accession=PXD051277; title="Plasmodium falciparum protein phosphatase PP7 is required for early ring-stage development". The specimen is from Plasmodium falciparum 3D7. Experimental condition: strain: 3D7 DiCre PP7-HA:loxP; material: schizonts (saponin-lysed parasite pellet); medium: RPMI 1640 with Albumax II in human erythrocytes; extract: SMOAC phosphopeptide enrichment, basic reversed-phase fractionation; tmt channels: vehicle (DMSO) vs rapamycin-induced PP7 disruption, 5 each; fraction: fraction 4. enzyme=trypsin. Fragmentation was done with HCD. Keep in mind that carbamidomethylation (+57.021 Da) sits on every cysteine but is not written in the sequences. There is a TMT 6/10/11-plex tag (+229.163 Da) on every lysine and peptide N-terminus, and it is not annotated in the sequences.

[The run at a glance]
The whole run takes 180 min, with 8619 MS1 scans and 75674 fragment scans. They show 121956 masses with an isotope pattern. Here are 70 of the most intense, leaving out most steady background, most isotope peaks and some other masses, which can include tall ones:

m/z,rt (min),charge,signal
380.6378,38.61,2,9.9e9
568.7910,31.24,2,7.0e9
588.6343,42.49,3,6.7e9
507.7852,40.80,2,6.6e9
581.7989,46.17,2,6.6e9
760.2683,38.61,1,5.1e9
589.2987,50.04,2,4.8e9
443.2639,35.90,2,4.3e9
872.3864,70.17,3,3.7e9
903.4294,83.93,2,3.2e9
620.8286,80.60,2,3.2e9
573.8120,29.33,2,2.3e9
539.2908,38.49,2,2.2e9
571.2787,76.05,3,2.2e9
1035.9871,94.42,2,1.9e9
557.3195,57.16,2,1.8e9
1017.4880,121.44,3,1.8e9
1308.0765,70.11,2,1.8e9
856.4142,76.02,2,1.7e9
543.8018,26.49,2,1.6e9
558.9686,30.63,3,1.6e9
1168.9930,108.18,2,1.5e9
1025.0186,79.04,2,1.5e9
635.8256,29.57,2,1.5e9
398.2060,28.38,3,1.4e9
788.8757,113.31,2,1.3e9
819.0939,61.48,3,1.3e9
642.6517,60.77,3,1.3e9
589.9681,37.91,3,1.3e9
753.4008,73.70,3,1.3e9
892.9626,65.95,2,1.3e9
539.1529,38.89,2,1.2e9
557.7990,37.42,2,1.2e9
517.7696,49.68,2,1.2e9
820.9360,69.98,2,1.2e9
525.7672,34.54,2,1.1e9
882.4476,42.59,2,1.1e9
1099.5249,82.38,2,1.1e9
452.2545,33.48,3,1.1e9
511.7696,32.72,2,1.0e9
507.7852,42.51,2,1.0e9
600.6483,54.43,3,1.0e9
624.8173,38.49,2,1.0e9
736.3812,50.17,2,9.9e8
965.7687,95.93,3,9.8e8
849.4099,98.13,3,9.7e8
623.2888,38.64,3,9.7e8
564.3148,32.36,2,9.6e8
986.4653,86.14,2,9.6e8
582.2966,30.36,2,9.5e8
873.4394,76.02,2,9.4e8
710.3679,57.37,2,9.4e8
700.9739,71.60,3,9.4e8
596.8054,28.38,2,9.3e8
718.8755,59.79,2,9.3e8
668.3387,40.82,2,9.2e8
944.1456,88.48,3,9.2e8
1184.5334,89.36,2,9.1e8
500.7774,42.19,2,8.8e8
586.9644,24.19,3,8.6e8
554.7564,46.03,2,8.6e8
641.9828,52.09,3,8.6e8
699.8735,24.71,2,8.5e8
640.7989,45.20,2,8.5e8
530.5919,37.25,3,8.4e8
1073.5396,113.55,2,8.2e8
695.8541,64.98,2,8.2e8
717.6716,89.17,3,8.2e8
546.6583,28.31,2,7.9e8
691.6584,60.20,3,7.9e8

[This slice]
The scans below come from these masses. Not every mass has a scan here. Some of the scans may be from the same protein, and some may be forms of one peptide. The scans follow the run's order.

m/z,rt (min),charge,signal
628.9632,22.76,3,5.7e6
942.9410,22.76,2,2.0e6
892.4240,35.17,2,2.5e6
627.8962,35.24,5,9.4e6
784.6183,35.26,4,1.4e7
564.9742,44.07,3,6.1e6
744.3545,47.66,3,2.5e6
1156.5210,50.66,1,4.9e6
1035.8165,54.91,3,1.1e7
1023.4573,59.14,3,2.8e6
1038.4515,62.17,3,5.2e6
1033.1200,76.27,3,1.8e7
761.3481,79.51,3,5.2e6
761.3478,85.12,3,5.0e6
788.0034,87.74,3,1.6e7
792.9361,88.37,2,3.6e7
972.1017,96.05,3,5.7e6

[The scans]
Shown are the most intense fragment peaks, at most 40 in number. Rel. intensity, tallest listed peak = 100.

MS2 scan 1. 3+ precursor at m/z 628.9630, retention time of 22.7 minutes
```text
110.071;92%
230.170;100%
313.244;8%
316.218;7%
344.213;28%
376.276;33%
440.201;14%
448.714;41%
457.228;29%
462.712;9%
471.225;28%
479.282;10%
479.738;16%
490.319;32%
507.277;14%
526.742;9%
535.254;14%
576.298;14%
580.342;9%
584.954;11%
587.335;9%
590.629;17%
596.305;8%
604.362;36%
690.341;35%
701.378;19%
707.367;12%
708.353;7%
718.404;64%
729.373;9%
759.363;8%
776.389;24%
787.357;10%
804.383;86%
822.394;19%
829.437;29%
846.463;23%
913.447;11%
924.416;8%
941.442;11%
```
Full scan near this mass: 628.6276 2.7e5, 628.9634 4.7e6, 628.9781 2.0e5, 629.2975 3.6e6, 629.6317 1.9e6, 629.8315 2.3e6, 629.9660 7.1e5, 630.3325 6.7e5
Peaks accounted for: y1 +K = 376.276, y2 +N = 490.319, y3 +N = 604.362, y4 +N = 718.404, y5 +Q = 846.463, b1 +N = 344.213, b2 +Y = 507.277, y3-NH3 = 587.335, y4-NH3 = 701.378, y5-NH3 = 829.437, b3-H3PO4 = 576.298, b4-H3PO4 = 690.341, b5-H3PO4 = 804.383, b6-H3PO4 = 941.442, b6-H3PO4(2+) = 471.225, b7-H3PO4(2+) = 535.254, a1 = 316.218, a2 = 479.282, p-H3PO4(3+) = 596.305, immonium H = 110.071, cleaved tag = 230.170
Leading candidate: NYS[Phospho]NNHQNNNK (confident, 99%)
Source protein: Chloroquine resistance marker protein (PF3D7_1343800, C0H5G6)

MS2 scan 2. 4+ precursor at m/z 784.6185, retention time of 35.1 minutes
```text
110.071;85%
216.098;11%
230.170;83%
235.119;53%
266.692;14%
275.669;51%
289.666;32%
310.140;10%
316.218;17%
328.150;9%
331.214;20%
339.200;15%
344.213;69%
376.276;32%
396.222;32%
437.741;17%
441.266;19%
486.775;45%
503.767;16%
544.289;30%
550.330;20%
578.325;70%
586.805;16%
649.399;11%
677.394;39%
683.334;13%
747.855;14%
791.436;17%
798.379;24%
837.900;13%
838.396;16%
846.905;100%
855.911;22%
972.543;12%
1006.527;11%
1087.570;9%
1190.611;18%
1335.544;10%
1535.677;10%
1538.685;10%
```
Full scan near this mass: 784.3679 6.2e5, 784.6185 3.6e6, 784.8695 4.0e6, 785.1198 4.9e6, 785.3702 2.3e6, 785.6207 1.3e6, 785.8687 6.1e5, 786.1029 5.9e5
Peaks accounted for: y1 +K = 376.276, y2(2+) +R = 266.692, y3(2+) +E = 331.214, b1 +N = 344.213, b2 +P = 441.266, b3 +H = 578.325, b3(2+) = 289.666, b4 +V = 677.394, b4(2+) = 339.200, b5 +N = 791.436, b5(2+) = 396.222, b7 +TN = 1006.527, b7(2+) = 503.767, y6-H3PO4 = 972.543, y6-H3PO4(2+) = 486.775, y7-H3PO4 = 1087.570, y7-H3PO4(2+) = 544.289, y9-H3PO4(2+) = 683.334, y10-H3PO4(2+) = 747.855, y11-H3PO4(2+) = 798.379, y12-H3PO4(2+) = 846.905, b6-H2O(2+) = 437.741, b9-H2O = 1190.611, a1 = 316.218, a3 = 550.330, a4 = 649.399, int. NT = 216.098, int. PH = 235.119, int. PTE-H2O = 310.140, int. PTE = 328.150, immonium H = 110.071, cleaved tag = 230.170
Leading candidate: NPHVNTNTTHPTEYDDNNT[Phospho]ERK (confident, 99%)
Source protein: Chloroquine resistance marker protein (PF3D7_1343800, C0H5G6)

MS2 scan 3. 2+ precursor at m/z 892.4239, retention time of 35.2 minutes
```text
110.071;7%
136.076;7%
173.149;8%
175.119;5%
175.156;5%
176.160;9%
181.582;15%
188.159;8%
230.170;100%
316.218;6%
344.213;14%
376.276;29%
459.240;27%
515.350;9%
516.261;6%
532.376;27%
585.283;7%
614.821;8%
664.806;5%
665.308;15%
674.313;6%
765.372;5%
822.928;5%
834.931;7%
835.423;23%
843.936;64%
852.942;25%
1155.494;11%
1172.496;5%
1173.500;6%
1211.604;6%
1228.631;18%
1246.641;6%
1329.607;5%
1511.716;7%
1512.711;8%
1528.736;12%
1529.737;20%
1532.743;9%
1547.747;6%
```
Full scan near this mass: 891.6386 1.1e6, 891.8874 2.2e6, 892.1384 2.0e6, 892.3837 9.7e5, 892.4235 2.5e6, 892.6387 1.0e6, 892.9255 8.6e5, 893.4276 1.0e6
Peaks accounted for: y1 +K = 376.276, y2 +R = 532.376, b1 +N = 344.213, b2 +D = 459.240, b3 +G = 516.261, y2-NH3 = 515.350, b4-H3PO4 = 585.283, a1 = 316.218, immonium Y = 136.076, cleaved tag = 230.170
Leading candidate: NDGS[Phospho]YQYDRK (possible, 55%); else NDGSY[Phospho]QYDRK (unlikely, 20%); else NDGSYQY[Phospho]DRK (unlikely, 20%)
Too few site-determining ions to place the modification firmly.
Source protein: Chloroquine resistance marker protein (PF3D7_1343800, C0H5G6)

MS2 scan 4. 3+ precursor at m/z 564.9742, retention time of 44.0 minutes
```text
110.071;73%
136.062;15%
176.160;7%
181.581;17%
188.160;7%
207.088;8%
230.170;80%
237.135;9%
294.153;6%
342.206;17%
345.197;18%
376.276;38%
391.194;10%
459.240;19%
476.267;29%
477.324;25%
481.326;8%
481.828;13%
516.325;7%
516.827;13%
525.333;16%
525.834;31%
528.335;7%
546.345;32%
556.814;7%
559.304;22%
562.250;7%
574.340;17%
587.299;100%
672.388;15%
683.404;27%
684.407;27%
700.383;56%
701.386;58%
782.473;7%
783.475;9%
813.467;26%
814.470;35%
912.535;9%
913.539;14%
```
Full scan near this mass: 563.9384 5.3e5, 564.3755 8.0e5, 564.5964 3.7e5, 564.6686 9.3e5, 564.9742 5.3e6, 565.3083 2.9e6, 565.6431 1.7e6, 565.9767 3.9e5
Peaks accounted for: y1 +K = 376.276, y2 +T = 477.324, y4(2+) +HS[Phospho] = 391.194, b1 +D = 345.197, b2 +N = 459.240, b3 +Q = 587.299, b4 +I = 700.383, b5 +I = 813.467, b6 +V = 912.535, y3-H3PO4 = 546.345, y4-H3PO4 = 683.404, y4-H3PO4(2+) = 342.206, y5-H3PO4 = 782.473, a4 = 672.388, p-NH3(3+) = 559.304, int. VH = 237.135, immonium H = 110.071, cleaved tag = 230.170
Leading candidate: DNQIIVHS[Phospho]TK (confident, 98%)
Source protein: Chloroquine resistance marker protein (PF3D7_1343800, C0H5G6)

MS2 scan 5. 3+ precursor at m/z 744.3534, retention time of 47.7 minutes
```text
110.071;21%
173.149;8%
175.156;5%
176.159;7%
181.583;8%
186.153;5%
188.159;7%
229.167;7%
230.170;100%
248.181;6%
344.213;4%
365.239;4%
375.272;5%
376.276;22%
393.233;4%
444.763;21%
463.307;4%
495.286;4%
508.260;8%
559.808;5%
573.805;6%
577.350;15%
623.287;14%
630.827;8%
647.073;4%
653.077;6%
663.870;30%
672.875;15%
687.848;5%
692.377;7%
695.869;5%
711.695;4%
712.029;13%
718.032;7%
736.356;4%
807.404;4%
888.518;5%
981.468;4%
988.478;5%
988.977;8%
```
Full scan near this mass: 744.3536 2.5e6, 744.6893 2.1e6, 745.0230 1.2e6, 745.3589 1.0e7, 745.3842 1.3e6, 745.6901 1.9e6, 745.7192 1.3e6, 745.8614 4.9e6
Peaks accounted for: y1 +K = 376.276, y2 +S = 463.307, y3 +N = 577.350, y4 +D = 692.377, y5 +D = 807.404, b1 +Y = 393.233, b2 +D = 508.260, b3 +D = 623.287, a1 = 365.239, p-H3PO4(3+) = 711.695, cleaved tag = 230.170
Leading candidate: YDDNS[Phospho]KYDDNSK (possible, 60%); else YDDNSKY[Phospho]DDNSK (unlikely, 35%)
Too few site-determining ions to place the modification firmly.
Source protein: Chloroquine resistance marker protein (PF3D7_1343800, C0H5G6)

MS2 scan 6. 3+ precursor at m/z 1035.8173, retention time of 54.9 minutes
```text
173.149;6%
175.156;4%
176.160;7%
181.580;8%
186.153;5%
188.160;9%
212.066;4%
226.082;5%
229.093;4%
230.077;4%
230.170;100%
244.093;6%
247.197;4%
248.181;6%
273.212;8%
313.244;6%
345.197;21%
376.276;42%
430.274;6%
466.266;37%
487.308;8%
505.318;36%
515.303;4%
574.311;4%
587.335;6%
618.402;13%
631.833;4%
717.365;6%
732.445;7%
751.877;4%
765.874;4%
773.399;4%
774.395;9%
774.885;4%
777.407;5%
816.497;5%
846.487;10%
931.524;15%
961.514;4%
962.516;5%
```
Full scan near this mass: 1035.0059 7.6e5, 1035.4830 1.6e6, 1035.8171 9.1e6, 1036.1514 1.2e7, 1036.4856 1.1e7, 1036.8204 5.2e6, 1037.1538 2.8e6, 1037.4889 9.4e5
Peaks accounted for: y1 +K = 376.276, y2 +E = 505.318, y3 +I = 618.402, y4 +N = 732.445, y5 +N = 846.487, y6 +D = 961.514, b1 +D = 345.197, b3 +KN = 816.497, b4 +D = 931.524, b4(2+) = 466.266, y2-H2O = 487.308, b6-H3PO4(2+) = 574.311, int. NE-H2O = 226.082, int. NN = 229.093, int. ND = 230.077, int. NE = 244.093, int. KND = 587.335, cleaved tag = 230.170, y6+i = 962.516
Leading candidate: DKNDFS[Phospho]NGNNENEQDNNIEK (confident, 99%)
Source protein: Chloroquine resistance marker protein (PF3D7_1343800, C0H5G6)

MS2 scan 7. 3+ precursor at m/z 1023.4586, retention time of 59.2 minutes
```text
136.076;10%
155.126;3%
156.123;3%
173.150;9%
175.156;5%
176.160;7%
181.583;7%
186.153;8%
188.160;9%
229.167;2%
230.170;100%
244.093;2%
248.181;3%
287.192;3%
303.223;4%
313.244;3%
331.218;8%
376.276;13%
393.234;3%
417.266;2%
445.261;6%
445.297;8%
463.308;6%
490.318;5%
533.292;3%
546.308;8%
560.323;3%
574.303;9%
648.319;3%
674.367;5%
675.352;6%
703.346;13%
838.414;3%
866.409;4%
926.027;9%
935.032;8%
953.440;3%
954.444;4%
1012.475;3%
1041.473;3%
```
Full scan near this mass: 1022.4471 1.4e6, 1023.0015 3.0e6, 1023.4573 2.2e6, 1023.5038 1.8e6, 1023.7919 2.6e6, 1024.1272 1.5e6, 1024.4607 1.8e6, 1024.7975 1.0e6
Peaks accounted for: y1 +K = 376.276, b1 +T = 331.218, b2 +N = 445.261, b3 +E = 574.303, b4 +E = 703.346, b5 +Y = 866.409, b6 +S = 953.440, y2-H3PO4 = 445.297, y3-H3PO4 = 560.323, y4-H3PO4 = 674.367, a1 = 303.223, a2 = 417.266, a3 = 546.308, a4 = 675.352, a5 = 838.414, immonium Y = 136.076, cleaved tag = 230.170, b6+i = 954.444
Leading candidate: TNEEYSSYYNDDKNDNDS[Phospho]K (possible, 40%); else TNEEYSS[Phospho]YYNDDKNDNDSK (unlikely, 35%); else TNEEYSSY[Phospho]YNDDKNDNDSK (unlikely, 15%); else TNEEYSSYY[Phospho]NDDKNDNDSK (unlikely, 10%)
Too few site-determining ions to place the modification firmly.
Source protein: Chloroquine resistance marker protein (PF3D7_1343800, C0H5G6)

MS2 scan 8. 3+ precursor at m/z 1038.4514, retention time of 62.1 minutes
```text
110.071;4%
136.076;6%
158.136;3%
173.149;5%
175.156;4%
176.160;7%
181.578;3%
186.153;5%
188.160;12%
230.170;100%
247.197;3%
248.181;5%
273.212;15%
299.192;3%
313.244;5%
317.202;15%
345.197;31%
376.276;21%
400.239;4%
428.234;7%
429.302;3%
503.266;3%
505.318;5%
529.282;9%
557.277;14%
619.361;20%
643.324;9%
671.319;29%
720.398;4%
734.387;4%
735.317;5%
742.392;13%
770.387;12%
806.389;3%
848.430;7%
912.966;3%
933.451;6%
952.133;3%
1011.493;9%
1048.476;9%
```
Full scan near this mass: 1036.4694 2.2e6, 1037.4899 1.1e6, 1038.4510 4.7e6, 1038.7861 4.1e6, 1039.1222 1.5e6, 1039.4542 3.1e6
Peaks accounted for: y1 +K = 376.276, y2 +E = 505.318, y3 +N = 619.361, y4 +D = 734.387, y5 +N = 848.430, y6 +Y = 1011.493, y8(2+) +AK = 720.398, b1 +D = 345.197, b4 +M[Oxidation]EN = 735.317, b2-CH4SO = 428.234, b3-CH4SO = 557.277, b4-CH4SO = 671.319, b5-CH4SO = 770.387, a1 = 317.202, immonium Y = 136.076, cleaved tag = 230.170
Leading candidate: DM[Oxidation]ENVY[Phospho]DS[Phospho]NNSAKYNDNEK (unlikely, 35%); else DM[Oxidation]ENVY[Phospho]DSNNS[Phospho]AKYNDNEK (unlikely, 30%); else DM[Oxidation]ENVYDS[Phospho]NNS[Phospho]AKYNDNEK (unlikely, 30%)
Too few site-determining ions to place the modification firmly.
Source protein: Chloroquine resistance marker protein (PF3D7_1343800, C0H5G6)

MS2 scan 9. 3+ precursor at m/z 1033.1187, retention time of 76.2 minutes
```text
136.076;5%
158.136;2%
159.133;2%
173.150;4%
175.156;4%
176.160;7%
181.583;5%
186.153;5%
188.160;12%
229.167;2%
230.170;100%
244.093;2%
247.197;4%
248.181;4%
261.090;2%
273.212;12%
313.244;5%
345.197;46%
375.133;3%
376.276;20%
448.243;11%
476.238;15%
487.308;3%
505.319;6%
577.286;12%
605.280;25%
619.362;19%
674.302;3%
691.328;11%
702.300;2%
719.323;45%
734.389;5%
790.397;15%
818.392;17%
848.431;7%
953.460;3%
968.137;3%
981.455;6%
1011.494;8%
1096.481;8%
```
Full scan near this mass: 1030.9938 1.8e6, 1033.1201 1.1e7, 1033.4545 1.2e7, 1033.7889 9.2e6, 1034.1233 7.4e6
Peaks accounted for: y1 +K = 376.276, y2 +E = 505.319, y3 +N = 619.362, y4 +D = 734.389, y5 +N = 848.431, y6 +Y = 1011.494, b1 +D = 345.197, b2 +M = 476.238, b3 +E = 605.280, b4 +N = 719.323, b5 +V = 818.392, b6 +Y = 981.455, b7 +D = 1096.481, y2-H2O = 487.308, b4-NH3 = 702.300, a2 = 448.243, a3 = 577.286, a4 = 691.328, a5 = 790.397, a6 = 953.460, int. EN = 244.093, int. ME = 261.090, int. MEN = 375.133, immonium Y = 136.076, cleaved tag = 230.170
Leading candidate: DMENVYDS[Phospho]NNS[Phospho]AKYNDNEK (probable, 95%)
Source protein: Chloroquine resistance marker protein (PF3D7_1343800, C0H5G6)

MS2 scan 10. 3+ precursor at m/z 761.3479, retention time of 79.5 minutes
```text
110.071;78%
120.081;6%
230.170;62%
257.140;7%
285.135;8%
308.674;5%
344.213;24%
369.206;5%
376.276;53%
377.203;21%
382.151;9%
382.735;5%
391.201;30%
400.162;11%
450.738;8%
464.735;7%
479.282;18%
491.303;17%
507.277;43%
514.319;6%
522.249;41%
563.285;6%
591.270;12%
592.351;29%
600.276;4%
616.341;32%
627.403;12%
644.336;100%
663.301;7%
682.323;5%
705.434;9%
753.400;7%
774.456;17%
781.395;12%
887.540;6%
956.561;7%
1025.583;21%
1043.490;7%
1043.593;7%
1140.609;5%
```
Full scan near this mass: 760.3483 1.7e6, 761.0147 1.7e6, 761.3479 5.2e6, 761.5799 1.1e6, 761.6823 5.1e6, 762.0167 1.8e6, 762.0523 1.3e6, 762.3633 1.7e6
Peaks accounted for: y1 +K = 376.276, y2 +D = 491.303, y3 +T = 592.351, y4 +L = 705.434, b1 +N = 344.213, b2 +Y = 507.277, b3 +H = 644.336, b4 +H = 781.395, b4(2+) = 391.201, b5(2+) +F = 464.735, b6 +D = 1043.490, b6(2+) = 522.249, y5-H3PO4 = 774.456, y6-H3PO4 = 887.540, b8-H3PO4(2+) = 600.276, a2 = 479.282, a3 = 616.341, a4 = 753.400, int. HF-CO = 257.140, int. HF = 285.135, int. HFD = 400.162, immonium H = 110.071, immonium F = 120.081, cleaved tag = 230.170
Leading candidate: NYHHFDSS[Phospho]LS[Phospho]LTDK (likely, 65%); else NYHHFDS[Phospho]SLS[Phospho]LTDK (unlikely, 35%)
Too few site-determining ions to place the modification firmly.
Source protein: Chloroquine resistance marker protein (PF3D7_1343800, C0H5G6)

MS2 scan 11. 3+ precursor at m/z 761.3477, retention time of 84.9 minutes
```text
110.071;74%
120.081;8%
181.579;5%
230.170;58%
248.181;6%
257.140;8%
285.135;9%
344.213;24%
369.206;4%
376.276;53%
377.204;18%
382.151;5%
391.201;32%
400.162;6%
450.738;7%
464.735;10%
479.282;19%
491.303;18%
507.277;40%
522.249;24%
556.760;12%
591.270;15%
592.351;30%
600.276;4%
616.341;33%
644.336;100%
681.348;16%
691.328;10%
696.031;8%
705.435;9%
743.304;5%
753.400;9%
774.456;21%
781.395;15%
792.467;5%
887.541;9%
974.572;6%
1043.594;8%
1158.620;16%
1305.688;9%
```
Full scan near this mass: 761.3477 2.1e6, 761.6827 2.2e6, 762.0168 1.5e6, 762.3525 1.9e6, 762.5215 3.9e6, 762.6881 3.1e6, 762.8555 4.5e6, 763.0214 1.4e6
Peaks accounted for: y1 +K = 376.276, y2 +D = 491.303, y3 +T = 592.351, y4 +L = 705.435, b1 +N = 344.213, b2 +Y = 507.277, b3 +H = 644.336, b4 +H = 781.395, b4(2+) = 391.201, b5(2+) +F = 464.735, b6(2+) +D = 522.249, y5-H3PO4 = 774.456, y6-H3PO4 = 887.541, y7-H3PO4 = 974.572, b7-H3PO4(2+) = 556.760, b8-H3PO4(2+) = 600.276, a2 = 479.282, a3 = 616.341, a4 = 753.400, int. HF-CO = 257.140, int. HF = 285.135, int. HFD = 400.162, immonium H = 110.071, immonium F = 120.081, cleaved tag = 230.170
Leading candidate: NYHHFDS[Phospho]SLS[Phospho]LTDK (probable, 90%); else NYHHFDS[Phospho]S[Phospho]LSLTDK (unlikely, 5%)
Too few site-determining ions to place the modification firmly.
Source protein: Chloroquine resistance marker protein (PF3D7_1343800, C0H5G6)

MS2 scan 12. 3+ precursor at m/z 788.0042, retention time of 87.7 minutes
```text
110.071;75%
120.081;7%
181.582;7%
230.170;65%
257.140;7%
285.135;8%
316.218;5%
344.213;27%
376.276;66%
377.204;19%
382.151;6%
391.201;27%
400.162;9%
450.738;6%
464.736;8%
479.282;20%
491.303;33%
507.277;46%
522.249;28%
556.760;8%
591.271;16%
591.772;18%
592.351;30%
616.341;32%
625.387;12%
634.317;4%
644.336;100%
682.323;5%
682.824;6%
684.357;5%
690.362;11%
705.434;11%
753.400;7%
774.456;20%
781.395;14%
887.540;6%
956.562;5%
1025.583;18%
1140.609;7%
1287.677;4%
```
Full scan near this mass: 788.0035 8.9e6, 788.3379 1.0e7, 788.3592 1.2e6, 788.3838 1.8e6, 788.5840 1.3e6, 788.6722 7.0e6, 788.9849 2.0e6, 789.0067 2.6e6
Against scan 11, this peptide measures about 79.97 Da heavier. The peaks in common include that scan's b4, b4(2+), b5(2+), b6(2+), y1, y2, y3 and y4.
Peaks accounted for: y1 +K = 376.276, y2 +D = 491.303, y3 +T = 592.351, y4 +L = 705.434, b1 +N = 344.213, b2 +Y = 507.277, b3 +H = 644.336, b4 +H = 781.395, b4(2+) = 391.201, b5(2+) +F = 464.736, b6(2+) +D = 522.249, y5-H3PO4 = 774.456, y6-H3PO4 = 887.540, b7-H3PO4(2+) = 556.760, a1 = 316.218, a2 = 479.282, a3 = 616.341, a4 = 753.400, int. HF-CO = 257.140, int. HF = 285.135, int. HFD = 400.162, immonium H = 110.071, immonium F = 120.081, cleaved tag = 230.170
Leading candidate: NYHHFDS[Phospho]S[Phospho]LS[Phospho]LTDK (confident, 99%)
Source protein: Chloroquine resistance marker protein (PF3D7_1343800, C0H5G6)

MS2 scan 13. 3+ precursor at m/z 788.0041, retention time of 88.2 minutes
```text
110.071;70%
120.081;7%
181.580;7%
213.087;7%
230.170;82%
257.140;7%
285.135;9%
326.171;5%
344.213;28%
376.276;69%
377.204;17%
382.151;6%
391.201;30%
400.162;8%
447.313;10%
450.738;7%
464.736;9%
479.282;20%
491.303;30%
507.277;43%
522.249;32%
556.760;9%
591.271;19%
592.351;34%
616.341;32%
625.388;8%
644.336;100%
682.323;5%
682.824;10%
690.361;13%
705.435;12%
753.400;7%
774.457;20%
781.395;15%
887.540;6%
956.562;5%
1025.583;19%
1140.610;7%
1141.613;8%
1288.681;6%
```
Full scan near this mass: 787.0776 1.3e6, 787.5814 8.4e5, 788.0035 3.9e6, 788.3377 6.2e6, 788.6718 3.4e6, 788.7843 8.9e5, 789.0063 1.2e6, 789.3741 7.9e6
The same precursor as scan 12. Recurring here: scan 12's b4, b4(2+), b5(2+), b6(2+), y1, y2, y3 and y4.
Peaks accounted for: y1 +K = 376.276, y2 +D = 491.303, y3 +T = 592.351, y4 +L = 705.435, b1 +N = 344.213, b2 +Y = 507.277, b3 +H = 644.336, b4 +H = 781.395, b4(2+) = 391.201, b5(2+) +F = 464.736, b6(2+) +D = 522.249, y5-H3PO4 = 774.457, y6-H3PO4 = 887.540, b7-H3PO4(2+) = 556.760, a2 = 479.282, a3 = 616.341, a4 = 753.400, int. HF-CO = 257.140, int. HF = 285.135, int. HFD = 400.162, immonium H = 110.071, immonium F = 120.081, cleaved tag = 230.170
Leading candidate: NYHHFDS[Phospho]S[Phospho]LS[Phospho]LTDK (confident, 99%)
Source protein: Chloroquine resistance marker protein (PF3D7_1343800, C0H5G6)

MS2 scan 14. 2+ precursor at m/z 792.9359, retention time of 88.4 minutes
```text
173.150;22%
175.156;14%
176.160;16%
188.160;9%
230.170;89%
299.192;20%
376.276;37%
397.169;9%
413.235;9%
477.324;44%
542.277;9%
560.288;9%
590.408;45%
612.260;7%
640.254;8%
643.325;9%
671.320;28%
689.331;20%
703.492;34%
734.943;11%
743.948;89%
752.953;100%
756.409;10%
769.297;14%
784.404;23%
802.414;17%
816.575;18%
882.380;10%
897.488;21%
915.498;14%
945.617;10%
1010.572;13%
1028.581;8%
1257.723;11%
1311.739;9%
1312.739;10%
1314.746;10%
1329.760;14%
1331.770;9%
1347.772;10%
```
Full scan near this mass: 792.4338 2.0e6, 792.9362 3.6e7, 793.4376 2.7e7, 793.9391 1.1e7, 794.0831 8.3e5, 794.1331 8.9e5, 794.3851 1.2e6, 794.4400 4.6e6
Peaks accounted for: y1 +K = 376.276, y2 +T = 477.324, y3 +L = 590.408, y4 +I = 703.492, y5 +I = 816.575, y6 +E = 945.617, b1 +S[Phospho] = 397.169, b3 +NE = 640.254, b4 +E = 769.297, b5 +I = 882.380, b2-H3PO4 = 413.235, b3-H3PO4 = 542.277, b4-H3PO4 = 671.320, b5-H3PO4 = 784.404, b6-H3PO4 = 897.488, b7-H3PO4 = 1010.572, a3 = 612.260, p-H3PO4(2+) = 743.948, cleaved tag = 230.170
Leading candidate: S[Phospho]NEEIILTK (confident, 99%)
Source protein: Chloroquine resistance marker protein (PF3D7_1343800, C0H5G6)

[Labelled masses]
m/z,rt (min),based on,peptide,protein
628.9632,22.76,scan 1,NYS[Phospho]NNHQNNNK,Chloroquine resistance marker protein (C0H5G6)
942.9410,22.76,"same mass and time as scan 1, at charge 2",NYS[Phospho]NNHQNNNK,Chloroquine resistance marker protein (C0H5G6)
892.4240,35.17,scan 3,NDGS[Phospho]YQYDRK (site uncertain),Chloroquine resistance marker protein (C0H5G6)
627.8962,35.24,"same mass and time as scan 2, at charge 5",NPHVNTNTTHPTEYDDNNT[Phospho]ERK,Chloroquine resistance marker protein (C0H5G6)
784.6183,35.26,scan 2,NPHVNTNTTHPTEYDDNNT[Phospho]ERK,Chloroquine resistance marker protein (C0H5G6)
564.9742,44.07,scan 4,DNQIIVHS[Phospho]TK,Chloroquine resistance marker protein (C0H5G6)
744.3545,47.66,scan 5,YDDNS[Phospho]KYDDNSK (site uncertain),Chloroquine resistance marker protein (C0H5G6)
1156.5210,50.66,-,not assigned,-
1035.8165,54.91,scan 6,DKNDFS[Phospho]NGNNENEQDNNIEK,Chloroquine resistance marker protein (C0H5G6)
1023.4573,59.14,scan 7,TNEEYSSYYNDDKNDNDS[Phospho]K (site uncertain),Chloroquine resistance marker protein (C0H5G6)
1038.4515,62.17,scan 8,DM[Oxidation]ENVY[Phospho]DS[Phospho]NNSAKYNDNEK (site uncertain),Chloroquine resistance marker protein (C0H5G6)
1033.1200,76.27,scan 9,DMENVYDS[Phospho]NNS[Phospho]AKYNDNEK,Chloroquine resistance marker protein (C0H5G6)
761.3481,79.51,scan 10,NYHHFDSS[Phospho]LS[Phospho]LTDK (site uncertain),Chloroquine resistance marker protein (C0H5G6)
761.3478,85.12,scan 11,NYHHFDS[Phospho]SLS[Phospho]LTDK (site uncertain),Chloroquine resistance marker protein (C0H5G6)
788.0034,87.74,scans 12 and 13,NYHHFDS[Phospho]S[Phospho]LS[Phospho]LTDK,Chloroquine resistance marker protein (C0H5G6)
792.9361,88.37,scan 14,S[Phospho]NEEIILTK,Chloroquine resistance marker protein (C0H5G6)
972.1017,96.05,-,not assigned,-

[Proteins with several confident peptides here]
- Scans 1, 2, 3, 4, 5, 6, 7, 8, 9, 10, 11, 12, 13 and 14: 10 peptides of Chloroquine resistance marker protein (PF3D7_1343800, C0H5G6). These scans cover residues 3934-3955, 4416-4435, 4522-4532, 4965-4983, 4996-5007, 5257-5270, 5431-5440, 5470-5478, 5498-5507 and 5744-5762 of its 7594 residues.